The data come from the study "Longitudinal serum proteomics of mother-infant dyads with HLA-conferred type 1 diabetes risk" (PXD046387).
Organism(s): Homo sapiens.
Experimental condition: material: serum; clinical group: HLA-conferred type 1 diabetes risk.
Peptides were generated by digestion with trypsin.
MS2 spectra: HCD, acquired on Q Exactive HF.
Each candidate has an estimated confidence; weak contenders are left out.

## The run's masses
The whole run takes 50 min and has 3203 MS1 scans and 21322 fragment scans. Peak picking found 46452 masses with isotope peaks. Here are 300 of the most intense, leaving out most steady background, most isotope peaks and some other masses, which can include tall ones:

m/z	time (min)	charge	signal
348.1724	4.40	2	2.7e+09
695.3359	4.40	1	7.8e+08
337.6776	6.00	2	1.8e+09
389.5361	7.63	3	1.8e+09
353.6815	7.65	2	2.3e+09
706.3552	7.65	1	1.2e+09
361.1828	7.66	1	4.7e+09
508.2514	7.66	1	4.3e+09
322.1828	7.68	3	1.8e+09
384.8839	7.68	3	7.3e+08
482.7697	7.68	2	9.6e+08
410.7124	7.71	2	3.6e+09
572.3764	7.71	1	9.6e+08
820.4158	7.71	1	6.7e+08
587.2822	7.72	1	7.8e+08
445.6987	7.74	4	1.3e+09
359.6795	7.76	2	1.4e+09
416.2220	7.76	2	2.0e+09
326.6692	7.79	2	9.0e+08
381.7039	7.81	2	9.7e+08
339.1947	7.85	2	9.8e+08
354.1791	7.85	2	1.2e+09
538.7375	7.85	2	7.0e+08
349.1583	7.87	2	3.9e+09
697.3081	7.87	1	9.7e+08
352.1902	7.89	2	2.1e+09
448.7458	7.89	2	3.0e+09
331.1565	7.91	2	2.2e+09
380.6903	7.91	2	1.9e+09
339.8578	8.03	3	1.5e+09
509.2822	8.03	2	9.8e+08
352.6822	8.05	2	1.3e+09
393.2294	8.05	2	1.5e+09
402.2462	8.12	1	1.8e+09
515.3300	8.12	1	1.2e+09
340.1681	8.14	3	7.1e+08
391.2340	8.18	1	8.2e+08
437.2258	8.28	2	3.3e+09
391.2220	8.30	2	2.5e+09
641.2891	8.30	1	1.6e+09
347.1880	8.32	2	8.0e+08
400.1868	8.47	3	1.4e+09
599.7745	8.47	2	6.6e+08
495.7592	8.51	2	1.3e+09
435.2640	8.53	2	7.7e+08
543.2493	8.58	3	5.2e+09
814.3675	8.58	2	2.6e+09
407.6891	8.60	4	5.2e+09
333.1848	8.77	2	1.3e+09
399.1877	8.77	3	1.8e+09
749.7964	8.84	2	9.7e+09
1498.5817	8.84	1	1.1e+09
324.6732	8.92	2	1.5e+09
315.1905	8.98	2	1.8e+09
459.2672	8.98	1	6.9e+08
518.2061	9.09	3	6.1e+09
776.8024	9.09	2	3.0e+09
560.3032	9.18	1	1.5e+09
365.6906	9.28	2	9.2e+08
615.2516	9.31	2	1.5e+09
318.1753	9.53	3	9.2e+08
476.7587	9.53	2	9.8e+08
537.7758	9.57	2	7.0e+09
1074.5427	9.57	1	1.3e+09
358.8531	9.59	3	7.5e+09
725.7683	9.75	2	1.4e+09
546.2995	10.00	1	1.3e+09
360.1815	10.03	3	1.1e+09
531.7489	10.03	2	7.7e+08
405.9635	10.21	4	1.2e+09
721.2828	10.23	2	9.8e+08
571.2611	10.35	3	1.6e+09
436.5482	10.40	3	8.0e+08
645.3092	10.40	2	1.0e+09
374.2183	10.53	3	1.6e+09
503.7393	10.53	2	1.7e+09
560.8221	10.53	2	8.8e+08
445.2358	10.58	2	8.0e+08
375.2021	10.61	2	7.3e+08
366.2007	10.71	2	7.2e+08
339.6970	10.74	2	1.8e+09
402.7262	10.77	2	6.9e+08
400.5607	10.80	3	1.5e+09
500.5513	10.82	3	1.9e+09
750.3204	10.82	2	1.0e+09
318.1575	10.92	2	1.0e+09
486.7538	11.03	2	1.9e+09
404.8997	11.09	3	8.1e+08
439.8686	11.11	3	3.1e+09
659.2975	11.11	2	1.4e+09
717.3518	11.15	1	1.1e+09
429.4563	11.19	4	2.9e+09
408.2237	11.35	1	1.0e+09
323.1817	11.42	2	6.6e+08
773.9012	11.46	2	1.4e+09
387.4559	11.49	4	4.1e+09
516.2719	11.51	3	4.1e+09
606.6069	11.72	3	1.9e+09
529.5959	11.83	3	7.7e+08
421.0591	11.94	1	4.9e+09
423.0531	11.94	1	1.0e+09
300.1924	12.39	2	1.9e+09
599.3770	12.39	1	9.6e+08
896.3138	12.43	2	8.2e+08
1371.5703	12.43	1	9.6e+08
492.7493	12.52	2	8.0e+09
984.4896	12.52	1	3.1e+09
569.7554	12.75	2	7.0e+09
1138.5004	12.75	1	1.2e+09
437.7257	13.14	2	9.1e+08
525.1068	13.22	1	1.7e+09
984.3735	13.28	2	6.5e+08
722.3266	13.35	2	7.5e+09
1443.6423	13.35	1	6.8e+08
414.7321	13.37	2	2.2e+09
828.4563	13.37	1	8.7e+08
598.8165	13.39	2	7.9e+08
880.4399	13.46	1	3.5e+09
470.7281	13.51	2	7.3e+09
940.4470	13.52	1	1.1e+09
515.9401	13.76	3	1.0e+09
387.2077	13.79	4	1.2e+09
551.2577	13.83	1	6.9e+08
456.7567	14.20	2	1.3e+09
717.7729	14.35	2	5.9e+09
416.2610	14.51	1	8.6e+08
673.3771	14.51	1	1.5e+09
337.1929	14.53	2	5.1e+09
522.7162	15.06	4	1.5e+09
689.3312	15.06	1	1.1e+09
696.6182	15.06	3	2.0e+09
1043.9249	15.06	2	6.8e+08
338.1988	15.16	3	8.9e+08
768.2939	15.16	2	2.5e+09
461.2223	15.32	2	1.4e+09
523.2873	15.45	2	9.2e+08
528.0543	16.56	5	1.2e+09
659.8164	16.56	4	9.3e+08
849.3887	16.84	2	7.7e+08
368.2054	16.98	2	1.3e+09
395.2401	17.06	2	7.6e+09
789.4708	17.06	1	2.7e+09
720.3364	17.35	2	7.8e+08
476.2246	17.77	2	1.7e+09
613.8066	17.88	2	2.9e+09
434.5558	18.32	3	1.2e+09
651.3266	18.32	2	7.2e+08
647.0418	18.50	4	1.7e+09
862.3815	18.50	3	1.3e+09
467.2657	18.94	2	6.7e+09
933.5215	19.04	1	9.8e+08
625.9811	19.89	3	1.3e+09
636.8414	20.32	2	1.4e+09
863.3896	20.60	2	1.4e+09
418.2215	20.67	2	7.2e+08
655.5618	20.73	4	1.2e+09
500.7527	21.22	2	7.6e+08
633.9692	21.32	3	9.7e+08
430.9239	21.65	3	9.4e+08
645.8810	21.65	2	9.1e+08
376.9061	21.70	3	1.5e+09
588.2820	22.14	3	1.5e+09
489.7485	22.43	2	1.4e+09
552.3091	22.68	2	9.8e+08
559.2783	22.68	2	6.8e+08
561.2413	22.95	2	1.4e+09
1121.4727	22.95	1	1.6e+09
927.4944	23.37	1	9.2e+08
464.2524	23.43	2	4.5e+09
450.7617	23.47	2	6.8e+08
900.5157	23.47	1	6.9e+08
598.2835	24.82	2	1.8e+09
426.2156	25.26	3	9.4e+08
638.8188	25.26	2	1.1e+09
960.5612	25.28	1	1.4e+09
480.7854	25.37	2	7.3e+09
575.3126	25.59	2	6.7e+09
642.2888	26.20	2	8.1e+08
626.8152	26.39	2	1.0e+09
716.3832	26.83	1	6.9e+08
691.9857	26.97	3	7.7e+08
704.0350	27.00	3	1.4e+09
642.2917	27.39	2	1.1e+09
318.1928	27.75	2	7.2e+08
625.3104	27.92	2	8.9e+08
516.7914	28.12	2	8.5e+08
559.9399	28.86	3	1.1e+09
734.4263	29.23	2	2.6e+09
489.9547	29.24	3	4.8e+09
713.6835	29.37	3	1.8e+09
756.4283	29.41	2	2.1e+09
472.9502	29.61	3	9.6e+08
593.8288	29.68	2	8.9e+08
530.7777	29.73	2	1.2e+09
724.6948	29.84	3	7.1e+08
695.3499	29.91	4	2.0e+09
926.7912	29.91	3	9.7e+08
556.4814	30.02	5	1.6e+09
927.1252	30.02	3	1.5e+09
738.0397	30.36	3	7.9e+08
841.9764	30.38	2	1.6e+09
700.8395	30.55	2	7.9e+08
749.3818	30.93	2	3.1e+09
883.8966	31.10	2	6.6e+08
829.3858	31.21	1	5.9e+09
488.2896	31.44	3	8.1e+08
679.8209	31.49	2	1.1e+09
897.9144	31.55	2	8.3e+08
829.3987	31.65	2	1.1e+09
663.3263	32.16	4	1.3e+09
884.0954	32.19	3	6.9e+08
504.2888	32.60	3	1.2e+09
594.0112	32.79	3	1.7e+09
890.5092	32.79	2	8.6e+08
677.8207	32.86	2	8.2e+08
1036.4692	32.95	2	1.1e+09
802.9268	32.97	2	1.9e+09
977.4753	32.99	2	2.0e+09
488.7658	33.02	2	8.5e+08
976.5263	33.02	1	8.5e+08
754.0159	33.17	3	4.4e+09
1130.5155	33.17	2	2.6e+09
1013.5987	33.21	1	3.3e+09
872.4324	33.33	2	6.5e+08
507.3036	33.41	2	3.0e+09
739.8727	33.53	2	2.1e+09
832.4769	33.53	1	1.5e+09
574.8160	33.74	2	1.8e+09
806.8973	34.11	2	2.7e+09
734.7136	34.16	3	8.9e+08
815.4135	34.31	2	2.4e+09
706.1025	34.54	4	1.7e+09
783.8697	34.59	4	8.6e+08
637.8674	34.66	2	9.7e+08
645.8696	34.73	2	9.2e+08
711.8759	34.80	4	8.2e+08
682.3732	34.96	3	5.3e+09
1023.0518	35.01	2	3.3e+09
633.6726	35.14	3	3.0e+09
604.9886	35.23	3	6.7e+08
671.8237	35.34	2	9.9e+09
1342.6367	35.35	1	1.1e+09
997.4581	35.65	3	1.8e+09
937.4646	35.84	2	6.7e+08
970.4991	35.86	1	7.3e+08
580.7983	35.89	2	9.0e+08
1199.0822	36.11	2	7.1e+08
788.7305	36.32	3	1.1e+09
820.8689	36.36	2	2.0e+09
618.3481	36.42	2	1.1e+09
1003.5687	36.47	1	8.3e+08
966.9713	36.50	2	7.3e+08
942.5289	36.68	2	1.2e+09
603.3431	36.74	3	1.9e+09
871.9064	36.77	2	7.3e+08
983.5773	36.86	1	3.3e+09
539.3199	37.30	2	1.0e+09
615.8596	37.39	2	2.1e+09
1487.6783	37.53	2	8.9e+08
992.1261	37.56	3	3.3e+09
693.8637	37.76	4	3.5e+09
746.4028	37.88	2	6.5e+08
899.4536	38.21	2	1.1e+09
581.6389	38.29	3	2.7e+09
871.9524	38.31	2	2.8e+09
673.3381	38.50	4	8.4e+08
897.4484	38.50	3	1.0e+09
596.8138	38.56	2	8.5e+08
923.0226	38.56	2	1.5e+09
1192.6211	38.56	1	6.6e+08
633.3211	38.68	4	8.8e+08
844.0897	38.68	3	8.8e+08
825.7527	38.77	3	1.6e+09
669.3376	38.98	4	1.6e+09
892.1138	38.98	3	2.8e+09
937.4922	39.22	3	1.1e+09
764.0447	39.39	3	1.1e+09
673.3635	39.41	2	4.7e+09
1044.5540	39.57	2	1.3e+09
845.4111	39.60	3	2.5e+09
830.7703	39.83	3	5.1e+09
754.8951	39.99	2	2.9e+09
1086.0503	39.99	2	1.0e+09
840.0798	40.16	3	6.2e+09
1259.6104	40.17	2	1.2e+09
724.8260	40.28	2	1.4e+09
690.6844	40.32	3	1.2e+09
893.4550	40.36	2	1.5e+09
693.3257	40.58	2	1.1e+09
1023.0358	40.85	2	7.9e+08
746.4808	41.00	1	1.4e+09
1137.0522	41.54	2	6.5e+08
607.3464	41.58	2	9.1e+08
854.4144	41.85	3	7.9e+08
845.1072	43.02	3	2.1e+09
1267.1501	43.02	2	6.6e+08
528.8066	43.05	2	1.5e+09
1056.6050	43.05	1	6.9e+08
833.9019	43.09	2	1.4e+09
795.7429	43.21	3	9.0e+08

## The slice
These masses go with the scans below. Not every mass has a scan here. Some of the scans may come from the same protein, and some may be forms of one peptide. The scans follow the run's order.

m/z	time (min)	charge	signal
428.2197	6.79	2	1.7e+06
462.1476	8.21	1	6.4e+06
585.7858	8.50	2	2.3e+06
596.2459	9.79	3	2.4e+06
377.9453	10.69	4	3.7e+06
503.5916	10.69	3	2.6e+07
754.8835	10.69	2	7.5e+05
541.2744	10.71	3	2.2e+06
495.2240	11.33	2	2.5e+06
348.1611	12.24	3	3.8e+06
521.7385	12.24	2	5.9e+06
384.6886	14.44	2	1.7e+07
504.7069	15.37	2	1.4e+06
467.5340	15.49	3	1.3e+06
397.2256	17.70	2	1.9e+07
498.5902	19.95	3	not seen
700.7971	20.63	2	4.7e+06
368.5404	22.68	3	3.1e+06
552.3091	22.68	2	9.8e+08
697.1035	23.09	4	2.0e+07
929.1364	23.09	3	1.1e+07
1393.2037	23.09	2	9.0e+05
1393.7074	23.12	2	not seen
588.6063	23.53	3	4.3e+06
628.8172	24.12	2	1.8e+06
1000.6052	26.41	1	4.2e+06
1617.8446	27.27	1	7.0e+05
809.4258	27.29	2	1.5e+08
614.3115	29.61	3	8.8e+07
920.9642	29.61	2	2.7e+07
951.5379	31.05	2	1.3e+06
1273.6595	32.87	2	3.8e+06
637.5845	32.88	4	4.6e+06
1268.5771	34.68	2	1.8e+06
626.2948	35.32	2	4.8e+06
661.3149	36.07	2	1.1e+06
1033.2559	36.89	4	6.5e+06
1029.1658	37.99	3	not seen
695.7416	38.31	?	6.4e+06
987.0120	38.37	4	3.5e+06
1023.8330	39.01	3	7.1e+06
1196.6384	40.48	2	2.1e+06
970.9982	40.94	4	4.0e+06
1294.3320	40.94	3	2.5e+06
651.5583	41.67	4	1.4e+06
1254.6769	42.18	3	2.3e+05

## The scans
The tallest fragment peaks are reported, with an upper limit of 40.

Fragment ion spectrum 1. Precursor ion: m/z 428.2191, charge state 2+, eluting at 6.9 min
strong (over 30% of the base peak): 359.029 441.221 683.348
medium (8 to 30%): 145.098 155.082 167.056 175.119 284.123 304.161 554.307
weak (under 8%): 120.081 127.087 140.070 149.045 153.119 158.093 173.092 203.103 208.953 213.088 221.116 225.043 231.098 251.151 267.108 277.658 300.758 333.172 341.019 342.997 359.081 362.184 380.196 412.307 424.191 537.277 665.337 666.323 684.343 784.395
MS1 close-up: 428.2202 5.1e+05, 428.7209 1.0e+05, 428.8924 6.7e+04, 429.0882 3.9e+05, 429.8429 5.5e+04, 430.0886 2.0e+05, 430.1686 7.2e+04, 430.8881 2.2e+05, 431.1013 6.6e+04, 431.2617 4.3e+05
Candidates: {"ATELHER": "99%"}
Source protein: Apolipoprotein A-IV (APOA4, P06727)
Interpreted peaks: 175.119 y1, 304.161 y2, 441.221 y3, 554.307 y4, 277.658 y4++, 683.348 y5, 784.395 y6, 173.092 b2, 158.093 y1-NH3, 424.191 y3-NH3, 537.277 y4-NH3, 665.337 y5-H2O, 666.323 y5-NH3, 333.172 y5-H2O++, 155.082 b2-H2O, 284.123 b3-H2O, 145.098 a2, 203.103 int(TE-CO), 213.088 int(TE-H2O), 231.098 int(TE), 251.151 int(LH), 267.108 int(HE), 362.184 int(ELH-H2O), 380.196 int(ELH)

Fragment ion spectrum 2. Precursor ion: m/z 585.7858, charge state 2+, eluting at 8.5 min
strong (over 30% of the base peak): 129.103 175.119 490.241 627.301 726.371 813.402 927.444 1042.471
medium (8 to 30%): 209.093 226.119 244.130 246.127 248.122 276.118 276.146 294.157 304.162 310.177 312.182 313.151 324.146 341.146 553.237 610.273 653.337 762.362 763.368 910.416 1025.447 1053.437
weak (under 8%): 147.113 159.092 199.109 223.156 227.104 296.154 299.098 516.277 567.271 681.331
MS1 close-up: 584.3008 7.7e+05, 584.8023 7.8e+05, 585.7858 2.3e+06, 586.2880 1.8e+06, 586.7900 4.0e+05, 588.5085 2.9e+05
Candidates: {"KDNSVHWER": "99%"}
Source protein: Alpha-2-macroglobulin (A2M, P01023)
Interpreted peaks: 175.119 y1, 304.162 y2, 490.241 y3, 627.301 y4, 726.371 y5, 813.402 y6, 927.444 y7, 1042.471 y8, 244.130 b2, 681.331 b6, 610.273 y4-NH3, 910.416 y7-NH3, 1025.447 y8-NH3, 226.119 b2-H2O, 227.104 b2-NH3, 341.146 b3-NH3, 653.337 a6, 324.146 int(HW), 159.092 imm W

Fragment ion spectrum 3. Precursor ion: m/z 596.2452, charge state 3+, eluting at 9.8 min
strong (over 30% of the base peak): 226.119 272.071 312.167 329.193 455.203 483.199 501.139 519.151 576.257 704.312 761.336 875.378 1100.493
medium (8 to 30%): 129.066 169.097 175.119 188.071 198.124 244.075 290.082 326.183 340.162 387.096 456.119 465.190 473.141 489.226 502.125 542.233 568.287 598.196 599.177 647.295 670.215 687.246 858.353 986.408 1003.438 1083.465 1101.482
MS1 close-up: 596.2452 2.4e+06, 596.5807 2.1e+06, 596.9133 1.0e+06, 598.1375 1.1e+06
Candidates: {"EC(cam)DNPAPQNGGASC(cam)PGR": "99%"}
Source protein: Complement component C8 alpha chain (C8A, P07357)
Interpreted peaks: 175.119 y1, 329.193 y3, 489.226 y4, 576.257 y5, 647.295 y6, 704.312 y7, 761.336 y8, 875.378 y9, 1003.438 y10, 1100.493 y11, 290.082 b2, 519.151 b4, 687.246 b6, 312.167 y3-NH3, 858.353 y9-NH3, 986.408 y10-NH3, 1083.465 y11-NH3, 542.233 y11-NH3++, 272.071 b2-H2O, 387.096 b3-H2O, 501.139 b4-H2O, 502.125 b4-NH3, 598.196 b5-H2O, 599.177 b5-NH3, 670.215 b6-NH3, 129.066 int(GA), 169.097 int(PA), 198.124 int(PQ-CO), 226.119 int(PQ), 340.162 int(PQN)

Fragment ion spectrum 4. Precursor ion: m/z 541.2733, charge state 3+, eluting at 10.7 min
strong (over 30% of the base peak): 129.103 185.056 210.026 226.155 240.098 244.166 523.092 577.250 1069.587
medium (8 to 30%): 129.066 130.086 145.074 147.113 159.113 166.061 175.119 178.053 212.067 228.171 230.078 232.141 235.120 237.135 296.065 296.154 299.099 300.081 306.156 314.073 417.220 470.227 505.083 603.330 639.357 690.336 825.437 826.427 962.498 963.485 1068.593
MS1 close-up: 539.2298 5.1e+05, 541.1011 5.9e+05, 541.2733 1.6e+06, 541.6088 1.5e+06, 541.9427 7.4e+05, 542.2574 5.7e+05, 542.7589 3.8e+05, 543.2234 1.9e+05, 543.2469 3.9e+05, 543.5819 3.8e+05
Candidates: {"DN(deam)SVHWERPQKPK": "15%", "DNSVHWERPQ(deam)KPK": "10%", "DNSVHWERPQKPK as its M+1 isotope": "5%"}
Source protein: Alpha-2-macroglobulin (A2M, P01023), if the peptide is right
Interpreted peaks, taking the likeliest candidate: 147.113 y1, 244.166 y2, 1068.593 y8, 603.330 y9++, 129.103 y1-H2O, 130.086 y1-NH3, 226.155 y2-H2O, 300.081 b3-H2O, 1069.587 y8 M+1

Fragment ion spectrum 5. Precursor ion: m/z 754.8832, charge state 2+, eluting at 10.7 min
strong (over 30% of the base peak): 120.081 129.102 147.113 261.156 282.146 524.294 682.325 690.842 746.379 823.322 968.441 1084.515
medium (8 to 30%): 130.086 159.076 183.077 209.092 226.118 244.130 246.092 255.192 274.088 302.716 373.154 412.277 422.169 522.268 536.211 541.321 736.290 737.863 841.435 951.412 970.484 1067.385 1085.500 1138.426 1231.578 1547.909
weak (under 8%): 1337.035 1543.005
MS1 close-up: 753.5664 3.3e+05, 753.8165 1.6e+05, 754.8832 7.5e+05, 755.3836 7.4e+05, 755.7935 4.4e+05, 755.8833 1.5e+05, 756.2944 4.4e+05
Candidates: {"RRVEPYGENFNK": "90%"}
Source protein: Apolipoprotein A-IV (APOA4, P06727)
Interpreted peaks: 147.113 y1, 261.156 y2, 522.268 y4, 968.441 y8, 412.277 b3, 541.321 b4, 129.102 y1-H2O, 130.086 y1-NH3, 244.130 y2-NH3, 524.294 b4-NH3, 841.435 b7-NH3, 970.484 b8-NH3, 1084.515 b9-NH3, 1231.578 b10-NH3, 120.081 imm F

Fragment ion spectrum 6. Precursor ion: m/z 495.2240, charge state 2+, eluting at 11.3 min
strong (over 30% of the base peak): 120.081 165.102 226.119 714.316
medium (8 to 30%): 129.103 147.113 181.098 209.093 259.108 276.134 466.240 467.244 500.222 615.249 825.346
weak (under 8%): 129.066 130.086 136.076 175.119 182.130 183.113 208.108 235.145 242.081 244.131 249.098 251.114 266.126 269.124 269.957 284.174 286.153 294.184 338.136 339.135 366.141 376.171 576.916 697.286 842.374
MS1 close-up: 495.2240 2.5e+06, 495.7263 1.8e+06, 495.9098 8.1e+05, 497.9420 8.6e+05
Candidates: {"FQVDNN(-nh3)NR": "25%", "FQVDNNN(-nh3)R": "25%", "FQVDN(-nh3)NNR": "25%"}
These differ only in where the modification sits.
Source protein: Alpha-2-macroglobulin (A2M, P01023), if the peptide is right
Interpreted peaks, taking the likeliest candidate: 175.119 y1, 500.222 y4, 615.249 y5, 714.316 y6, 842.374 y7, 276.134 b2, 697.286 y6-NH3, 825.346 y7-NH3, 259.108 b2-NH3, 120.081 imm F

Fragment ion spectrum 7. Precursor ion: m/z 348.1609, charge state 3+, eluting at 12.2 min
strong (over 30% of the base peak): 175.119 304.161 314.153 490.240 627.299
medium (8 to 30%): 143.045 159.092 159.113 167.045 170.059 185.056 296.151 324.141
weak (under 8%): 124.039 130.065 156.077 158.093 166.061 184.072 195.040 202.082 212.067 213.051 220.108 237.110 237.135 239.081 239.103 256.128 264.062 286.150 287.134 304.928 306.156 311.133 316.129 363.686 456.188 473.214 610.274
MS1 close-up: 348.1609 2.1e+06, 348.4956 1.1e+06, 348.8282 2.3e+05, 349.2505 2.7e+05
Relative to scan 2, the neutral mass is about 128.10 Da lighter. Recurring here: that scan's y1, y2, y3 and y4.
Candidates: {"DNSVHWER": "99%"}
Source protein: Alpha-2-macroglobulin (A2M, P01023)
Interpreted peaks: 175.119 y1, 304.161 y2, 490.240 y3, 627.299 y4, 314.153 y4++, 363.686 y5++, 158.093 y1-NH3, 286.150 y2-H2O, 287.134 y2-NH3, 473.214 y3-NH3, 237.110 y3-NH3++, 610.274 y4-NH3, 212.067 b2-H2O, 213.051 b2-NH3, 202.082 a2, 237.135 int(VH), 316.129 int(WE), 159.092 imm W

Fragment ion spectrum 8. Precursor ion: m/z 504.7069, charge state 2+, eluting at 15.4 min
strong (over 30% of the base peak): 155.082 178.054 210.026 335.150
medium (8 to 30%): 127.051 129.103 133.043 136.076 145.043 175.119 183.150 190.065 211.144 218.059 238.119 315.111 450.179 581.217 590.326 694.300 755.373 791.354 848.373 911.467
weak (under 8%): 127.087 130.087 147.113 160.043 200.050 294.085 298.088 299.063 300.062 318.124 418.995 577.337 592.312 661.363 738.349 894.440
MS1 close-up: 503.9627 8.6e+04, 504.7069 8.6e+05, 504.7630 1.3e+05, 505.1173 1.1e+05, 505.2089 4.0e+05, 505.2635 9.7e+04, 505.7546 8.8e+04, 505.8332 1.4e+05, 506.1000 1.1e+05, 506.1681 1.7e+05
Candidates: {"C(cam)GPLMDC(cam)R": "99%"}
Source protein: Hepatocyte growth factor-like protein (MST1, P26927)
Interpreted peaks: 175.119 y1, 335.150 y2, 450.179 y3, 581.217 y4, 694.300 y5, 791.354 y6, 848.373 y7, 218.059 b2, 315.111 b3, 318.124 y2-NH3, 200.050 b2-H2O, 133.043 a1, 190.065 a2, 127.087 int(GP-CO), 155.082 int(GP), 183.150 int(PL-CO), 211.144 int(PL)

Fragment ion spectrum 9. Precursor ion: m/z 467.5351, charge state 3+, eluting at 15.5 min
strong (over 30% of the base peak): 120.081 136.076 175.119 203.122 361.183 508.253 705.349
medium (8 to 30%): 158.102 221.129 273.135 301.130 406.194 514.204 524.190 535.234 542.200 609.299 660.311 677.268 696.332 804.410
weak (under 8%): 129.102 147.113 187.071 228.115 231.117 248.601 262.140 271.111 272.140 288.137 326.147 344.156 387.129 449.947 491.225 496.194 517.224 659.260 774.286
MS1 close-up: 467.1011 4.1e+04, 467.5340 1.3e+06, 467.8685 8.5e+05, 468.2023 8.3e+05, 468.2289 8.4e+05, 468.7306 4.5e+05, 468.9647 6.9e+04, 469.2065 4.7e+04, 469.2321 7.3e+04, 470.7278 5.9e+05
Candidates: {"HYD(-h2o)GSYSTFGER": "70%", "HYDGS(-h2o)YSTFGER": "15%"}
These differ only in where the modification sits.
Source protein: Alpha-2-macroglobulin (A2M, P01023)
Interpreted peaks, taking the likeliest candidate: 175.119 y1, 361.183 y3, 508.253 y4, 609.299 y5, 696.332 y6, 301.130 b2, 542.200 b5, 344.156 y3-NH3, 491.225 y4-NH3, 524.190 b5-H2O, 774.286 b7-H2O, 273.135 a2, 514.204 a5, 187.071 int(GE), 120.081 imm F, 136.076 imm Y

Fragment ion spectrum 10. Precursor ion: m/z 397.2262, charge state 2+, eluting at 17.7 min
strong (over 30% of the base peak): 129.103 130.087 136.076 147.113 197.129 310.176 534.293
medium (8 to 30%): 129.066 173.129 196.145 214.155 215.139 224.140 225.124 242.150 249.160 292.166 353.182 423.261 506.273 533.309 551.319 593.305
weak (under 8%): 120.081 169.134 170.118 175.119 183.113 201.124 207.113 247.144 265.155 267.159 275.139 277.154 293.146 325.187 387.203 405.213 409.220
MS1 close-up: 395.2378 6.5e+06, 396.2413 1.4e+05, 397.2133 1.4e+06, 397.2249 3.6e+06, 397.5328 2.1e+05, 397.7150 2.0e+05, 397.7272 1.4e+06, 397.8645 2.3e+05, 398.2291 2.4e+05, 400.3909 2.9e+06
Candidates: {"EAAVLYK": "90%"}
Source protein: Titin (TTN, Q8WZ42)
Interpreted peaks: 147.113 y1, 310.176 y2, 423.261 y3, 129.103 y1-H2O, 130.087 y1-NH3, 292.166 y2-H2O, 293.146 y2-NH3, 353.182 b4-H2O, 242.150 int(AAV), 136.076 imm Y

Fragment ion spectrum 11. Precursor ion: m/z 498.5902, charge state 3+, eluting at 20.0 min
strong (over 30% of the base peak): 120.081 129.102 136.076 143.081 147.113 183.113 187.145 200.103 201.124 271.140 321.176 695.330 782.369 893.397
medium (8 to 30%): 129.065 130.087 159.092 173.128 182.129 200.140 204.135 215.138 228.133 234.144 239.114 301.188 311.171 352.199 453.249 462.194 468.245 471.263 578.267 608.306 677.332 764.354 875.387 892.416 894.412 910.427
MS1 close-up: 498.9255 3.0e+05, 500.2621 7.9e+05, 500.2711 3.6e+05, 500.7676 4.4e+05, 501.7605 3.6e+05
Candidates: {"AAQVTIQSSGT(-h2o)FSSK": "75%", "AAQVTIQSS(-h2o)GTFSSK": "10%"}
These differ only in where the modification sits.
Source protein: Alpha-2-macroglobulin (A2M, P01023)
Interpreted peaks, taking the likeliest candidate: 147.113 y1, 234.144 y2, 321.176 y3, 468.245 y4, 608.306 y6, 695.330 y7, 782.369 y8, 910.427 y9, 143.081 b2, 271.140 b3, 471.263 b5, 129.102 y1-H2O, 130.087 y1-NH3, 677.332 y7-H2O, 764.354 y8-H2O, 892.416 y9-H2O, 893.397 y9-NH3, 352.199 b4-H2O, 453.249 b5-H2O, 173.128 int(VT-CO), 183.113 int(VT-H2O), 187.145 int(TI-CO), 200.103 int(AQ), 200.140 int(QV-CO), 201.124 int(VT), 215.138 int(TI), 228.133 int(QV), 120.081 imm F

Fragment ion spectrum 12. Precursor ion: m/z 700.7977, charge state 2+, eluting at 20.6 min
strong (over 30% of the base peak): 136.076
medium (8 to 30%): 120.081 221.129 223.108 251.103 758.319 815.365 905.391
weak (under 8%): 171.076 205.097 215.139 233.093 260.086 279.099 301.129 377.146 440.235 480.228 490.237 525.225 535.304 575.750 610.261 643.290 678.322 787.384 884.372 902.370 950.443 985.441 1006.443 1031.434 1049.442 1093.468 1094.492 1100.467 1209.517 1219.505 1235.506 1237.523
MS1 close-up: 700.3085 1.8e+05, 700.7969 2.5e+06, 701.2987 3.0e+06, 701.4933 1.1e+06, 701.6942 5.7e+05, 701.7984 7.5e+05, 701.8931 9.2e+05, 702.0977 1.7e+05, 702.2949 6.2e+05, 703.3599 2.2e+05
Candidates: {"HYDGSYSTFGE(-h2o)R": "25%", "HYDGSYST(-h2o)FGER": "10%"}
These differ only in where the modification sits.
Source protein: Alpha-2-macroglobulin (A2M, P01023), if the peptide is right
Interpreted peaks, taking the likeliest candidate: 490.237 y4, 678.322 y6, 985.441 y9, 1100.467 y10, 301.129 b2, 205.097 int(FG), 223.108 int(SY-CO), 233.093 int(SY-H2O), 251.103 int(SY), 279.099 int(YD), 120.081 imm F, 136.076 imm Y

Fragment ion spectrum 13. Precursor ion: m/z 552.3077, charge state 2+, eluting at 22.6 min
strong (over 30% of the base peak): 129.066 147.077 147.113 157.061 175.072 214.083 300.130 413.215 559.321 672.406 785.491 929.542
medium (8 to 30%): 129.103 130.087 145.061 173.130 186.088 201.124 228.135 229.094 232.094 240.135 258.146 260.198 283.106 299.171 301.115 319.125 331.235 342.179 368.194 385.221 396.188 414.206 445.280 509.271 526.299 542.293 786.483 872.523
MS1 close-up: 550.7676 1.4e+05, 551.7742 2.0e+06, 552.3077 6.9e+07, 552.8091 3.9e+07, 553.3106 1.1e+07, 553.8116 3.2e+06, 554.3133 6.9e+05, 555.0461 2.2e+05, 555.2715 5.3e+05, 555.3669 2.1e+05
Candidates: {"SSGSLLNNAIK": "99%"}
Source protein: Alpha-2-macroglobulin (A2M, P01023) (or a close relative)
Interpreted peaks: 147.113 y1, 260.198 y2, 331.235 y3, 445.280 y4, 559.321 y5, 672.406 y6, 785.491 y7, 872.523 y8, 929.542 y9, 175.072 b2, 232.094 b3, 319.125 b4, 129.103 y1-H2O, 130.087 y1-NH3, 542.293 y5-NH3, 157.061 b2-H2O, 214.083 b3-H2O, 301.115 b4-H2O, 147.077 a2, 145.061 int(SG), 173.130 int(SL-CO), 186.088 int(NA), 201.124 int(SL), 228.135 int(LN), 229.094 int(NN), 240.135 int(GSL-H2O), 258.146 int(GSL), 299.171 int(NAI), 300.130 int(NNA), 342.179 int(LNN), 413.215 int(LNNA)

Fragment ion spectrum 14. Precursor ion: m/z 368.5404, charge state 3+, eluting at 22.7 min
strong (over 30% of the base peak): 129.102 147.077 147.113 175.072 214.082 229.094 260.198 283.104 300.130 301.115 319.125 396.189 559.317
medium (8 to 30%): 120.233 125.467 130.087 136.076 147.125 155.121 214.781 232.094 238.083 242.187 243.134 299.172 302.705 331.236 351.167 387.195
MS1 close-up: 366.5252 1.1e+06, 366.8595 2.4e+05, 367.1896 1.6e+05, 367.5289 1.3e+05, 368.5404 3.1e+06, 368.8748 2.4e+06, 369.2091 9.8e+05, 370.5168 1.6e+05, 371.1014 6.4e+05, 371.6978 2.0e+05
Same neutral mass as scan 13, in a different charge state and at about the same time. The peaks in common include that scan's b2, b3, b4, y1, y2, y3 and y5.
Candidates: {"SSGSLLNNAIK": "99%"}
Source protein: Alpha-2-macroglobulin (A2M, P01023) (or a close relative)
Interpreted peaks: 147.113 y1, 260.198 y2, 331.236 y3, 559.317 y5, 175.072 b2, 232.094 b3, 319.125 b4, 129.102 y1-H2O, 130.087 y1-NH3, 242.187 y2-H2O, 214.082 b3-H2O, 301.115 b4-H2O, 147.077 a2, 229.094 int(NN), 299.172 int(NAI), 300.130 int(NNA)

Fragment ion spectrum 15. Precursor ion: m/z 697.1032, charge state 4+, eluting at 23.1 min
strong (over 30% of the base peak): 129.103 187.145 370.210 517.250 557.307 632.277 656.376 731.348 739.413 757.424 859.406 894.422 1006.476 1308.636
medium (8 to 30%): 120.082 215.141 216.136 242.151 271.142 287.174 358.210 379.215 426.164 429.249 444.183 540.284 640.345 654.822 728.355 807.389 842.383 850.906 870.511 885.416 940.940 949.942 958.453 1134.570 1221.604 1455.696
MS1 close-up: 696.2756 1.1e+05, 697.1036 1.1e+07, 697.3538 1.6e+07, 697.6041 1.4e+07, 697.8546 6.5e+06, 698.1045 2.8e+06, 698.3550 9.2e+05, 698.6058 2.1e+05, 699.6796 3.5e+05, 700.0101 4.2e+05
Candidates: {"TGKAAQVTIQSSGTFSSKFQVDNNNR": "99%"}
Source protein: Alpha-2-macroglobulin (A2M, P01023)
Interpreted peaks: 517.250 y4, 632.277 y5, 731.348 y6, 859.406 y7, 1006.476 y8, 1134.570 y9, 1221.604 y10, 1308.636 y11, 654.822 y11++, 1455.696 y12, 728.355 y12++, 807.389 y14++, 850.906 y15++, 894.422 y16++, 958.453 y17++, 287.174 b3, 358.210 b4, 429.249 b5, 557.307 b6, 656.376 b7, 757.424 b8, 379.215 b8++, 870.511 b9, 842.383 y7-NH3, 885.416 y16-H2O++, 949.942 y17-NH3++, 540.284 b6-NH3, 739.413 b8-H2O, 370.210 b8-H2O++, 187.145 int(TI-CO), 215.141 int(TI), 216.136 int(SK), 242.151 int(IQ), 271.142 int(AAQ), 120.082 imm F

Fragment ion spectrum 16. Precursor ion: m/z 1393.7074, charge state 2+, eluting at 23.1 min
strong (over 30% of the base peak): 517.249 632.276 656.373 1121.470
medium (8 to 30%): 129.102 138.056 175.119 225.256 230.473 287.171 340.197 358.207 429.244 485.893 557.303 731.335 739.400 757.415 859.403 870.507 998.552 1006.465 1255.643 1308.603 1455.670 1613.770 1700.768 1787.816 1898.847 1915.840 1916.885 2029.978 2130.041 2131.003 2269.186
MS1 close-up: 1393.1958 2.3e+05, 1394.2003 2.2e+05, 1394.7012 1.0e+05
Candidates: {"TGKAAQVTIQSSGTFSSKFQVDNNNR as its M+1 isotope": "85%"}
Source protein: Alpha-2-macroglobulin (A2M, P01023)
Interpreted peaks: 175.119 y1, 517.249 y4, 632.276 y5, 731.335 y6, 859.403 y7, 1006.465 y8, 1455.670 y12, 1613.770 y14, 1700.768 y15, 1787.816 y16, 2130.041 y19, 287.171 b3, 358.207 b4, 429.244 b5, 557.303 b6, 656.373 b7, 757.415 b8, 870.507 b9, 998.552 b10, 739.400 b15++, 2269.186 b22, 1898.847 y17-NH3, 340.197 b4-H2O

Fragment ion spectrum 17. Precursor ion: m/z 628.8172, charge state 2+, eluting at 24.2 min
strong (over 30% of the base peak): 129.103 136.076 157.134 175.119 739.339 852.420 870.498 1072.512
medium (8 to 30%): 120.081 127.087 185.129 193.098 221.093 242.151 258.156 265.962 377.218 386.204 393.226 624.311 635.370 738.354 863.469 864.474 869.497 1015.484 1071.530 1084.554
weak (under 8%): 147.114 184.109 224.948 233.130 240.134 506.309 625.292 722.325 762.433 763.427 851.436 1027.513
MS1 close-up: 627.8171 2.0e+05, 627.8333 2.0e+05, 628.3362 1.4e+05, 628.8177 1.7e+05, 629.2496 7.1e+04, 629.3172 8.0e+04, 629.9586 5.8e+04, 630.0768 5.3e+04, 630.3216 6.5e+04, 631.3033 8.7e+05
Candidates: {"AIGYLN(deam)TGYQR": "80%", "AIGYLNTGYQ(deam)R": "20%"}
These differ only in where the modification sits.
Source protein: Alpha-2-macroglobulin (A2M, P01023)
Interpreted peaks, taking the likeliest candidate: 175.119 y1, 624.311 y5, 739.339 y6, 852.420 y7, 1015.484 y8, 1072.512 y9, 185.129 b2, 242.151 b3, 157.134 a2, 193.098 int(GY-CO), 221.093 int(GY), 136.076 imm Y

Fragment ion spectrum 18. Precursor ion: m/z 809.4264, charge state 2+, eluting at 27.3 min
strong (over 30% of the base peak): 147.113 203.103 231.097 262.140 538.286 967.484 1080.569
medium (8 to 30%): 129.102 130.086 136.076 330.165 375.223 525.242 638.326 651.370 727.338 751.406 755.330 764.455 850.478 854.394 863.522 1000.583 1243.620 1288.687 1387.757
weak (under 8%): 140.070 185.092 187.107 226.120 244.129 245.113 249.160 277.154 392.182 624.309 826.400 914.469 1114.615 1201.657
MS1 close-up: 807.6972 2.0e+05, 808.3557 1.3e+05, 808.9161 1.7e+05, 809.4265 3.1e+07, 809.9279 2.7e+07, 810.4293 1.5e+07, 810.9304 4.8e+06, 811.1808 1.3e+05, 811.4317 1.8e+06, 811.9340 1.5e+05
Candidates: {"TEVSSNHVLIYLDK": "99%"}
Source protein: Alpha-2-macroglobulin (A2M, P01023)
Interpreted peaks: 147.113 y1, 262.140 y2, 375.223 y3, 538.286 y4, 651.370 y5, 764.455 y6, 863.522 y7, 1000.583 y8, 1114.615 y9, 1201.657 y10, 1288.687 y11, 1387.757 y12, 231.097 b2, 330.165 b3, 755.330 b7, 854.394 b8, 967.484 b9, 1080.569 b10, 1243.620 b11, 129.102 y1-H2O, 130.086 y1-NH3, 244.129 y2-H2O, 245.113 y2-NH3, 203.103 a2, 727.338 a7, 826.400 a8, 187.107 int(VS), 249.160 int(IY-CO), 277.154 int(IY), 392.182 int(YLD), 136.076 imm Y

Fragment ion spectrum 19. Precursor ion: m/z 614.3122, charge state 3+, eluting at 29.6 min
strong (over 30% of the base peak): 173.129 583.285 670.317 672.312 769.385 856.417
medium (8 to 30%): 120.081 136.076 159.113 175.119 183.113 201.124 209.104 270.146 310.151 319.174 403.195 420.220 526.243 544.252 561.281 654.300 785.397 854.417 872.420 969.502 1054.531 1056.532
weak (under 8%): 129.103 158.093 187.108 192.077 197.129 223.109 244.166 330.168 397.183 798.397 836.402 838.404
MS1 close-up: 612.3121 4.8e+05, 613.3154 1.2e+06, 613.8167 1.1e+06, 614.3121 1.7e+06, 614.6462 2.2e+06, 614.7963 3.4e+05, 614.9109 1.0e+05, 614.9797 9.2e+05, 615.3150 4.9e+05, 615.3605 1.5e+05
Candidates: {"AHTSFQISLSVSYTGSR": "99%"}
Source protein: Alpha-2-macroglobulin (A2M, P01023)
Interpreted peaks: 175.119 y1, 319.174 y3, 420.220 y4, 583.285 y5, 670.317 y6, 769.385 y7, 856.417 y8, 969.502 y9, 1056.532 y10, 209.104 b2, 310.151 b3, 397.183 b4, 544.252 b5, 672.312 b6, 785.397 b7, 872.420 b8, 158.093 y1-NH3, 403.195 y4-NH3, 838.404 y8-H2O, 526.243 b5-H2O, 654.300 b6-H2O, 854.417 b8-H2O, 1054.531 b10-H2O, 159.113 int(SV-CO), 173.129 int(IS-CO), 183.113 int(IS-H2O), 187.108 int(SV), 201.124 int(IS), 120.081 imm F, 136.076 imm Y

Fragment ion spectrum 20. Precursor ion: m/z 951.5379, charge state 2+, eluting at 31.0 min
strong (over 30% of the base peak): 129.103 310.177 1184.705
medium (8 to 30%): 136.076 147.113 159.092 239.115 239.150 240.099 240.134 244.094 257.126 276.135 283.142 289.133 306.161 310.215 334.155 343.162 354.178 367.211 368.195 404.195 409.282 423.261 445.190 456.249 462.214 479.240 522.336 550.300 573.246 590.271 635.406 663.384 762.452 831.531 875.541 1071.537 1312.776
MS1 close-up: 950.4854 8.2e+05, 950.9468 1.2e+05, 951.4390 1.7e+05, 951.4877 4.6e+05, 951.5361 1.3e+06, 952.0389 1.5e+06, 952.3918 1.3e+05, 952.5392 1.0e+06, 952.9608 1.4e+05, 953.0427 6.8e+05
Candidates: {"WFQQKPGQAPVLVIYK": "99%"}
Source protein: Immunoglobulin lambda variable 3-27 (IGLV3-27, P01718)
Interpreted peaks: 147.113 y1, 310.177 y2, 423.261 y3, 522.336 y4, 635.406 y5, 831.531 y7, 1184.705 y11, 334.155 b2, 462.214 b3, 590.271 b4, 1071.537 b9, 129.103 y1-H2O, 445.190 b3-NH3, 573.246 b4-NH3, 306.161 a2, 257.126 int(QQ), 276.135 int(FQ), 283.142 int(PGQ), 310.215 int(PVL), 354.178 int(PGQA), 404.195 int(FQQ), 409.282 int(PVLV), 550.300 int(PGQAPV), 136.076 imm Y, 159.092 imm W

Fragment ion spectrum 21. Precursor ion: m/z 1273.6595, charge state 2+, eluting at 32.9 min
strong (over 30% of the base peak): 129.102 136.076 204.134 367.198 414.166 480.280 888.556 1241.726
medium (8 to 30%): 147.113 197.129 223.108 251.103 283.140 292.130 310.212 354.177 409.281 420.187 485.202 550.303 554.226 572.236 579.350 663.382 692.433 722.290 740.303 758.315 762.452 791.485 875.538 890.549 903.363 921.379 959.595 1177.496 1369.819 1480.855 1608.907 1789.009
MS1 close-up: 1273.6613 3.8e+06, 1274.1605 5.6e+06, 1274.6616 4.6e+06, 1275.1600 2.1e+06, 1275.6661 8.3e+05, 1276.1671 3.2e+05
Candidates: {"SYYASWYQQKPGQAPVLVIYGK": "99%"}
Source protein: Immunoglobulin lambda variable 3-19 (IGLV3-19, P01714)
Interpreted peaks: 147.113 y1, 204.134 y2, 367.198 y3, 480.280 y4, 579.350 y5, 692.433 y6, 888.556 y8, 959.595 y9, 1241.726 y12, 1369.819 y13, 1789.009 y16, 251.103 b2, 414.166 b3, 485.202 b4, 572.236 b5, 758.315 b6, 921.379 b7, 1177.496 b9, 129.102 y1-H2O, 1480.855 y14-NH3, 1608.907 y15-NH3, 554.226 b5-H2O, 740.303 b6-H2O, 903.363 b7-H2O, 223.108 a2, 197.129 int(PV), 283.140 int(PGQ), 292.130 int(YQ), 310.212 int(PVL), 354.177 int(PGQA), 409.281 int(PVLV), 420.187 int(YQQ), 550.303 int(PGQAPV), 136.076 imm Y

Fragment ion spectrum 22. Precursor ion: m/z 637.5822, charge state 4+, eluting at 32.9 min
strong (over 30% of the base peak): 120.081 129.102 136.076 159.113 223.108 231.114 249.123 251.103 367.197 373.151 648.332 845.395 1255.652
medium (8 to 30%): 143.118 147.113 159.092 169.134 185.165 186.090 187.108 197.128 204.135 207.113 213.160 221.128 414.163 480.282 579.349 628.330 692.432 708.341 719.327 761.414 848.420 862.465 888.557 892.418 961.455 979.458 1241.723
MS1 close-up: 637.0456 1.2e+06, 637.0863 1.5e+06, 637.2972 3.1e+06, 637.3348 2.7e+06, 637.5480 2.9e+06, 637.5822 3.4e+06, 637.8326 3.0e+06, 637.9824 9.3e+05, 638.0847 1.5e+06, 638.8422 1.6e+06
Candidates: {"SYYASWYQQKPGQAPVLVIYGK as its M+1 isotope": "90%"}
Source protein: Immunoglobulin lambda variable 3-19 (IGLV3-19, P01714)
Interpreted peaks: 147.113 y1, 204.135 y2, 367.197 y3, 480.282 y4, 579.349 y5, 692.432 y6, 888.557 y8, 1241.723 y12, 251.103 b2, 414.163 b3, 129.102 y1-H2O, 187.108 y2-NH3, 223.108 a2, 136.076 imm Y, 159.092 imm W

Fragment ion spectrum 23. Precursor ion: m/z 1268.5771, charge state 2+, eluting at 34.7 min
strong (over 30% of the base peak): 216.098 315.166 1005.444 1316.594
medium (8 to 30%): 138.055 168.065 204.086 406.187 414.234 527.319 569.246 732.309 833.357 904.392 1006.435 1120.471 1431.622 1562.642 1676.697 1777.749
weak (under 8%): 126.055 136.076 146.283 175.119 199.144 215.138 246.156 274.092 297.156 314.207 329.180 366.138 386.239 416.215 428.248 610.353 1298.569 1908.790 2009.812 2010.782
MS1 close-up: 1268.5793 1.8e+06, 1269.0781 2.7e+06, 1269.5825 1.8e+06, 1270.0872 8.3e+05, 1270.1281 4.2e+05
Candidates: {"SQVVLTMTNMDPVDTATYYC(cam)AR": "99%"}
Source protein: Immunoglobulin heavy variable 2-26 (IGHV2-26, A0A0B4J1V2)
Interpreted peaks: 175.119 y1, 246.156 y2, 406.187 y3, 569.246 y4, 732.309 y5, 833.357 y6, 904.392 y7, 1005.444 y8, 1120.471 y9, 1316.594 y11, 1431.622 y12, 1562.642 y13, 1676.697 y14, 1777.749 y15, 1908.790 y16, 2009.812 y17, 216.098 b2, 315.166 b3, 414.234 b4, 527.319 b5, 1298.569 y11-H2O, 297.156 b3-H2O, 610.353 b6-H2O, 386.239 a4, 199.144 int(VV), 215.138 int(LT), 314.207 int(VLT), 136.076 imm Y

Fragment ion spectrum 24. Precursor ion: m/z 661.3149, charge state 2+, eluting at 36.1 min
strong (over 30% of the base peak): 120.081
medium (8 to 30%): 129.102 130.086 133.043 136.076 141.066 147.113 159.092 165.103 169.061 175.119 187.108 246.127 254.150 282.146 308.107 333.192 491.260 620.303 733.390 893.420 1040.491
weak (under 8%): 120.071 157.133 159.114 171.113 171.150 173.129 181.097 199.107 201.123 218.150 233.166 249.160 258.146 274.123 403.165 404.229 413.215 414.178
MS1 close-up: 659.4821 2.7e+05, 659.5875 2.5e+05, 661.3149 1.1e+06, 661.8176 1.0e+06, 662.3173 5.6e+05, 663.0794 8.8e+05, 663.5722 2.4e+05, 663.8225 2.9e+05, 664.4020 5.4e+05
Candidates: {"N(-nh3)ALFC(cam)LESAWK": "75%"}
Source protein: Alpha-2-macroglobulin (A2M, P01023), if the peptide is right
Interpreted peaks: 147.113 y1, 333.192 y2, 404.229 y3, 491.260 y4, 620.303 y5, 733.390 y6, 893.420 y7, 1040.491 y8, 169.061 b2, 282.146 b3, 129.102 y1-H2O, 130.086 y1-NH3, 141.066 a2, 254.150 a3, 246.127 int(C(cam)L-CO), 274.123 int(C(cam)L), 308.107 int(FC(cam)), 403.165 int(C(cam)LE), 120.081 imm F, 133.043 imm C(cam), 159.092 imm W

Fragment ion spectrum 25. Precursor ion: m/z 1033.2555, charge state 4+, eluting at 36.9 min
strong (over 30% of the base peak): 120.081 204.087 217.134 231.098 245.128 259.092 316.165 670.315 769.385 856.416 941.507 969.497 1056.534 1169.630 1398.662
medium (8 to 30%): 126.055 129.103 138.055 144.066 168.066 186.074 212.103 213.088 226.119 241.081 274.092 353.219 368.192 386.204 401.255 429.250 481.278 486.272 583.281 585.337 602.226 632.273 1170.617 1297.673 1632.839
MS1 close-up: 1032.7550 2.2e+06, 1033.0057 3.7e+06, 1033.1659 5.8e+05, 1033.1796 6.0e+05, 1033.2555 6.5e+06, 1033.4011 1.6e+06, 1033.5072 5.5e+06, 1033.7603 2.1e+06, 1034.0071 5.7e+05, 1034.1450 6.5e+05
Candidates: {"EEFPFALGVQTLPQTC(cam)DEPKAHTSFQISLSVSYTGSR as its M+2 isotope": "85%", "EEFPFALGVQ(deam)TLPQTC(cam)DEPKAHTSFQISLSVSYTGSR as its M+1 isotope": "5%"}
The 1 Da shift has two readings: isotope or deamidation.
Source protein: Alpha-2-macroglobulin (A2M, P01023)
Interpreted peaks, taking the likeliest candidate: 583.281 y5, 670.315 y6, 769.385 y7, 856.416 y8, 969.497 y9, 1056.534 y10, 1169.630 y11, 1297.673 y12, 1632.839 y15, 1398.662 y25++, 259.092 b2, 245.128 y2-NH3, 241.081 b2-H2O, 632.273 b5-H2O, 231.098 a2, 226.119 int(PQ), 316.165 int(PFA), 386.204 int(GVQT), 429.250 int(PFAL), 486.272 int(PFALG), 585.337 int(PFALGV), 602.226 int(PQTC(cam)D), 120.081 imm F

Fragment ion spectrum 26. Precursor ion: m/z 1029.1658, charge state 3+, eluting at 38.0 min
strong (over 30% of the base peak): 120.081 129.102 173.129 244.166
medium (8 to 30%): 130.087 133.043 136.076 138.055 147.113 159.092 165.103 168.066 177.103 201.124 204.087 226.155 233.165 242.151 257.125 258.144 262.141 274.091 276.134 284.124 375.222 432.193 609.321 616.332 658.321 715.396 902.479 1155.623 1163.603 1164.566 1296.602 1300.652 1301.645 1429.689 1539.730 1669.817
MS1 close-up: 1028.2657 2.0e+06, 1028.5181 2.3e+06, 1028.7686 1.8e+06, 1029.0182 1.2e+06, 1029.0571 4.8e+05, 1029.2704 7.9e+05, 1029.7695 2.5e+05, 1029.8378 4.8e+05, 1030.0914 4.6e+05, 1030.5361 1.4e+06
Candidates: {"FINDYGTHYITSGSM(ox)GGIYEYILVIDK": "60%"}
Source protein: Complement component C8 alpha chain (C8A, P07357), if the peptide is right
Interpreted peaks: 147.113 y1, 262.141 y2, 375.222 y3, 1155.623 y9, 129.102 y1-H2O, 130.087 y1-NH3, 233.165 a2, 120.081 imm F, 136.076 imm Y

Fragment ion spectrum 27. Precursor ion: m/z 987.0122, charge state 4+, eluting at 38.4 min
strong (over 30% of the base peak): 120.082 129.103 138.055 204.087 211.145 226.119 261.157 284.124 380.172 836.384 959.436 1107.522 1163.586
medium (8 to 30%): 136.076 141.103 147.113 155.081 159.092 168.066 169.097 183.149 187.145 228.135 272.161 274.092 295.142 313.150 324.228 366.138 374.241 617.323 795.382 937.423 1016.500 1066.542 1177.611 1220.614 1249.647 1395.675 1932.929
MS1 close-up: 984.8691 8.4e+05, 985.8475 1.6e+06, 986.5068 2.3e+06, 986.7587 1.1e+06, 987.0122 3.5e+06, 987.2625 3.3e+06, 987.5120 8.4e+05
Candidates: {"DKSDSFGVTIGIGPAGSPLLVGVGVSHSQDTSFLNELNK as its M+2 isotope": "90%"}
Source protein: Complement component C8 alpha chain (C8A, P07357)
Interpreted peaks: 147.113 y1, 261.157 y2, 374.241 y3, 617.323 y5, 1395.675 y12, 1177.611 y22++, 1249.647 y24++, 836.384 b8, 937.423 b9, 1107.522 b11, 1220.614 b12, 795.382 b17++, 129.103 y1-H2O, 226.119 b2-H2O, 313.150 b3-H2O, 228.135 int(GIG), 272.161 int(TIG), 324.228 int(PLL), 120.082 imm F

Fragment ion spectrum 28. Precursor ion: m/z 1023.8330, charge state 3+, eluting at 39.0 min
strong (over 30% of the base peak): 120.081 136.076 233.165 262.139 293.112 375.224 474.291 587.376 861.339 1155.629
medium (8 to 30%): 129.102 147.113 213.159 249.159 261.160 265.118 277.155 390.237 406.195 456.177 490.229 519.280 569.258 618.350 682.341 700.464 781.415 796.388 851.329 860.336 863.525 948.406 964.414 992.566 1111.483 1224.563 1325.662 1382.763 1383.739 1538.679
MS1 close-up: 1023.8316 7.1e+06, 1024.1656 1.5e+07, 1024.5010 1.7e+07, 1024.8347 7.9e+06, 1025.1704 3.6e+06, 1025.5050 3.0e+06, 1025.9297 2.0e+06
Candidates: {"FINDYGTHYITSGSMGGIYEYILVIDK": "99%"}
Source protein: Complement component C8 alpha chain (C8A, P07357)
Interpreted peaks: 147.113 y1, 262.139 y2, 375.224 y3, 474.291 y4, 587.376 y5, 700.464 y6, 863.525 y7, 992.566 y8, 1155.629 y9, 1382.763 y12, 261.160 b2, 490.229 b4, 1111.483 b9, 1224.563 b10, 129.102 y1-H2O, 1538.679 b14-H2O, 233.165 a2, 213.159 int(LV), 249.159 int(YI-CO), 265.118 int(YE-CO), 277.155 int(YI), 293.112 int(YE), 390.237 int(YIL), 406.195 int(IYE), 456.177 int(YEY), 519.280 int(EYIL), 569.258 int(IYEY), 120.081 imm F, 136.076 imm Y

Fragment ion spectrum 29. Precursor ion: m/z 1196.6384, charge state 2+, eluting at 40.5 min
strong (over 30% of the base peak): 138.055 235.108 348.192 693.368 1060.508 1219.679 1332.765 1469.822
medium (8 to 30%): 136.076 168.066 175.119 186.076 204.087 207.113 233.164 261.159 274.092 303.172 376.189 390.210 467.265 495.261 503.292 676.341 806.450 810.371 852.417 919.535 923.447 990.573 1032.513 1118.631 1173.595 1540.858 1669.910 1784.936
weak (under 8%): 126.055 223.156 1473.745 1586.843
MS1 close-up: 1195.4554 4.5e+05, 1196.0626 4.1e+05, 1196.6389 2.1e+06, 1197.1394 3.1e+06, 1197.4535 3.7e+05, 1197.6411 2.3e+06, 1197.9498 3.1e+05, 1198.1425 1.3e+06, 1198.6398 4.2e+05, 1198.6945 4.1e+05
Candidates: {"AYIFIDEAHITQALIW(kyn)LSQR": "90%"}
Source protein: Alpha-2-macroglobulin (A2M, P01023)
Interpreted peaks: 175.119 y1, 390.210 y3, 503.292 y4, 693.368 y5, 806.450 y6, 919.535 y7, 990.573 y8, 1118.631 y9, 1219.679 y10, 1332.765 y11, 1469.822 y12, 1540.858 y13, 1669.910 y14, 1784.936 y15, 235.108 b2, 348.192 b3, 495.261 b4, 852.417 b7, 923.447 b8, 1060.508 b9, 1173.595 b10, 1473.745 b13, 676.341 y5-NH3, 207.113 a2, 467.265 a4, 1032.513 a9, 233.164 int(IF-CO), 261.159 int(IF), 376.189 int(FID), 136.076 imm Y

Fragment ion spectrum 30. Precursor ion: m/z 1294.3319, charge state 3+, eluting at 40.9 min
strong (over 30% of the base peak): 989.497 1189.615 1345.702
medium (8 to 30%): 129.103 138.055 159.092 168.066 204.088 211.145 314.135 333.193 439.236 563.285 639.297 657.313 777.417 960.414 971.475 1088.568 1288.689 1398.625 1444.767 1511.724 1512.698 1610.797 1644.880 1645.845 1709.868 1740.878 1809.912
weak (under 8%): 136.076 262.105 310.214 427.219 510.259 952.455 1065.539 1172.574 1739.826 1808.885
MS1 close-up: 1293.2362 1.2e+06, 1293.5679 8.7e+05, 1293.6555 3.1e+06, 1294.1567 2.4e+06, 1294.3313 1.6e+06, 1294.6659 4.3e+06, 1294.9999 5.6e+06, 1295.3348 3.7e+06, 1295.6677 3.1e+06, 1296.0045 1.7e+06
Candidates: {"KYFPETWIW(diox)DLVVVNSAGVAEVGVTVPDTITEWK": "85%"}
Source protein: Alpha-2-macroglobulin (A2M, P01023)
Interpreted peaks: 333.193 y2, 563.285 y4, 777.417 y6, 989.497 y8, 1088.568 y9, 1189.615 y10, 1288.689 y11, 1345.702 y12, 1444.767 y13, 439.236 b3, 952.455 b7, 1065.539 b8, 1511.724 b11, 1610.797 b12, 1709.868 b13, 129.103 y1-H2O, 1172.574 y10-NH3, 314.135 int(PDT), 427.219 int(PDTI), 657.313 int(PDTITE), 136.076 imm Y, 159.092 imm W

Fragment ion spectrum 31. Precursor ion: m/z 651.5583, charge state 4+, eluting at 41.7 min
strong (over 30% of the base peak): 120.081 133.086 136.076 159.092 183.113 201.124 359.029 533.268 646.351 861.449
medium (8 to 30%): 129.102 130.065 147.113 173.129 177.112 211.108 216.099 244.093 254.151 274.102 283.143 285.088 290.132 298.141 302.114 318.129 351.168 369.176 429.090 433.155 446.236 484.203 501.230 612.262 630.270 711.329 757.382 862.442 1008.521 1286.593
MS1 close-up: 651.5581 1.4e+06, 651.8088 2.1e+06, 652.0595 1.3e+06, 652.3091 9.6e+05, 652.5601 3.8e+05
Candidates: {"EVSADQVATVMWDYFSQLSNNAK": "90%"}
Source protein: Apolipoprotein A-IV (APOA4, P06727)
Interpreted peaks: 147.113 y1, 446.236 y4, 533.268 y5, 646.351 y6, 861.449 y8, 1008.521 y9, 1286.593 y11, 630.270 b6, 129.102 y1-H2O, 757.382 y7-NH3, 211.108 b2-H2O, 298.141 b3-H2O, 369.176 b4-H2O, 484.203 b5-H2O, 612.262 b6-H2O, 711.329 b7-H2O, 201.124 a2, 216.099 int(SQ), 244.093 int(DQ), 274.102 int(SAD), 290.132 int(MW-CO), 302.114 int(WD), 318.129 int(MW), 433.155 int(MWD), 120.081 imm F, 136.076 imm Y, 159.092 imm W

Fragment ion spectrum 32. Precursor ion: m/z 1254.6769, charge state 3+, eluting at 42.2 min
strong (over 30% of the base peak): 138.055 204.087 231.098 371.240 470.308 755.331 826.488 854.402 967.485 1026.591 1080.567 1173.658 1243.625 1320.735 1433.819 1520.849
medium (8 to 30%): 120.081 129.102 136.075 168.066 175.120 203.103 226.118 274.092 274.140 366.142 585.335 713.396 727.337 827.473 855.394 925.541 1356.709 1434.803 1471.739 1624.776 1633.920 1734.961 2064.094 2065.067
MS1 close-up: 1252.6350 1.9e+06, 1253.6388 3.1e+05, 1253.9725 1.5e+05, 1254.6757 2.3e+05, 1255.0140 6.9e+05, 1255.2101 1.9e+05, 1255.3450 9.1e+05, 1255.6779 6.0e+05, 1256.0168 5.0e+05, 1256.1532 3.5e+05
Compared with scan 18, the neutral mass is about 2144.17 Da heavier. Recurring here: that scan's b2, b7, b8, b9, b10 and b11.
Candidates: {"TEVSSNHVLIYLDKVSNQTLSLFFTVLQDVPVR": "99%"}
Source protein: Alpha-2-macroglobulin (A2M, P01023)
Interpreted peaks: 175.120 y1, 371.240 y3, 470.308 y4, 585.335 y5, 713.396 y6, 826.488 y7, 925.541 y8, 1026.591 y9, 1173.658 y10, 1320.735 y11, 1433.819 y12, 1520.849 y13, 1633.920 y14, 1734.961 y15, 2064.094 y18, 231.098 b2, 755.331 b7, 854.402 b8, 967.485 b9, 1080.567 b10, 1243.625 b11, 1356.709 b12, 1471.739 b13, 203.103 a2, 727.337 a7, 274.140 int(VSS), 120.081 imm F, 136.075 imm Y

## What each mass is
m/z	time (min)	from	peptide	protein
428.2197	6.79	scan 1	ATELHER	APOA4
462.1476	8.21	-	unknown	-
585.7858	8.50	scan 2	KDNSVHWER	A2M
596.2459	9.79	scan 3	EC(cam)DNPAPQNGGASC(cam)PGR	C8A
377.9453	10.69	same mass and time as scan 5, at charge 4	RRVEPYGENFNK	APOA4
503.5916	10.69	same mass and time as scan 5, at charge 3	RRVEPYGENFNK	APOA4
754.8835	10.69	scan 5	RRVEPYGENFNK	APOA4
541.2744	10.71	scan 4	DN(deam)SVHWERPQKPK (only a guess)	A2M, if the peptide is right
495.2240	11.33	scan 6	FQVDNN(-nh3)NR (only a guess)	A2M, if the peptide is right
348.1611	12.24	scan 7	DNSVHWER	A2M
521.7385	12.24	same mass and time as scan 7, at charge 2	DNSVHWER	A2M
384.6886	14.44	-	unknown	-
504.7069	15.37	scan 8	C(cam)GPLMDC(cam)R	MST1
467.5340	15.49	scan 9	HYD(-h2o)GSYSTFGER (site uncertain)	A2M
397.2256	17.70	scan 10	EAAVLYK	TTN
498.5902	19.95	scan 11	AAQVTIQSSGT(-h2o)FSSK (site uncertain)	A2M
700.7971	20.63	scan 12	HYDGSYSTFGE(-h2o)R (only a guess)	A2M, if the peptide is right
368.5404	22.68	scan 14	SSGSLLNNAIK	A2M (or a close relative)
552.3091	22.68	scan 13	SSGSLLNNAIK	A2M (or a close relative)
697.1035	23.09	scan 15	TGKAAQVTIQSSGTFSSKFQVDNNNR	A2M
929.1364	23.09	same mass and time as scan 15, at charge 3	TGKAAQVTIQSSGTFSSKFQVDNNNR	A2M
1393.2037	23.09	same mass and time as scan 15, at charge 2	TGKAAQVTIQSSGTFSSKFQVDNNNR	A2M
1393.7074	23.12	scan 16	TGKAAQVTIQSSGTFSSKFQVDNNNR as its M+1 isotope	A2M
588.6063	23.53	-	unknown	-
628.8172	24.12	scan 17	AIGYLN(deam)TGYQR (site uncertain)	A2M
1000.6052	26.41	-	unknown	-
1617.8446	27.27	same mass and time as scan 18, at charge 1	TEVSSNHVLIYLDK	A2M
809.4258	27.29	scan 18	TEVSSNHVLIYLDK	A2M
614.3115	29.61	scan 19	AHTSFQISLSVSYTGSR	A2M
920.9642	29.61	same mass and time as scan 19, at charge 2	AHTSFQISLSVSYTGSR	A2M
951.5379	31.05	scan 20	WFQQKPGQAPVLVIYK	IGLV3-27
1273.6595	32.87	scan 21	SYYASWYQQKPGQAPVLVIYGK	IGLV3-19
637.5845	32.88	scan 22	SYYASWYQQKPGQAPVLVIYGK as its M+1 isotope	IGLV3-19
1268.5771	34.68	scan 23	SQVVLTMTNMDPVDTATYYC(cam)AR	IGHV2-26
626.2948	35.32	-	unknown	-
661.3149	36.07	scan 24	N(-nh3)ALFC(cam)LESAWK (uncertain)	A2M, if the peptide is right
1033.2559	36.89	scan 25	EEFPFALGVQTLPQTC(cam)DEPKAHTSFQISLSVSYTGSR as its M+2 isotope	A2M
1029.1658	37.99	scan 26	FINDYGTHYITSGSM(ox)GGIYEYILVIDK (uncertain)	C8A, if the peptide is right
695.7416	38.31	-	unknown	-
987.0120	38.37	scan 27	DKSDSFGVTIGIGPAGSPLLVGVGVSHSQDTSFLNELNK as its M+2 isotope	C8A
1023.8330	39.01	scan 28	FINDYGTHYITSGSMGGIYEYILVIDK	C8A
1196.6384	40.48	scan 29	AYIFIDEAHITQALIW(kyn)LSQR	A2M
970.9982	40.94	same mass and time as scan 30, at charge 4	KYFPETWIW(diox)DLVVVNSAGVAEVGVTVPDTITEWK	A2M
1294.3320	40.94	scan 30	KYFPETWIW(diox)DLVVVNSAGVAEVGVTVPDTITEWK	A2M
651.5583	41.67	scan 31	EVSADQVATVMWDYFSQLSNNAK	APOA4
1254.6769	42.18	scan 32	TEVSSNHVLIYLDKVSNQTLSLFFTVLQDVPVR	A2M

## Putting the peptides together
- Scans 1, 5 and 31: 3 peptides of Apolipoprotein A-IV (APOA4, P06727). These scans cover residues 21-43, 84-90 and 305-316 of its 396 residues.
- Scans 2, 7, 9, 11, 13, 14, 15, 16, 17, 18, 19, 25, 29, 30 and 32: 13 peptides of Alpha-2-macroglobulin (A2M, P01023). These scans cover residues 733-766, 1004-1014, 1020-1031, 1054-1073, 1082-1092, 1177-1185, 1272-1297, 1337-1373 and 1408-1440 of its 1474 residues. 1 of the peptides could also come from a close relative. Scans 4, 6, 12 and 24 may belong here too.
- Scans 3, 27 and 28: 3 peptides of Complement component C8 alpha chain (C8A, P07357). These scans cover residues 243-281, 333-359 and 561-577 of its 584 residues. Scan 26 may belong here too.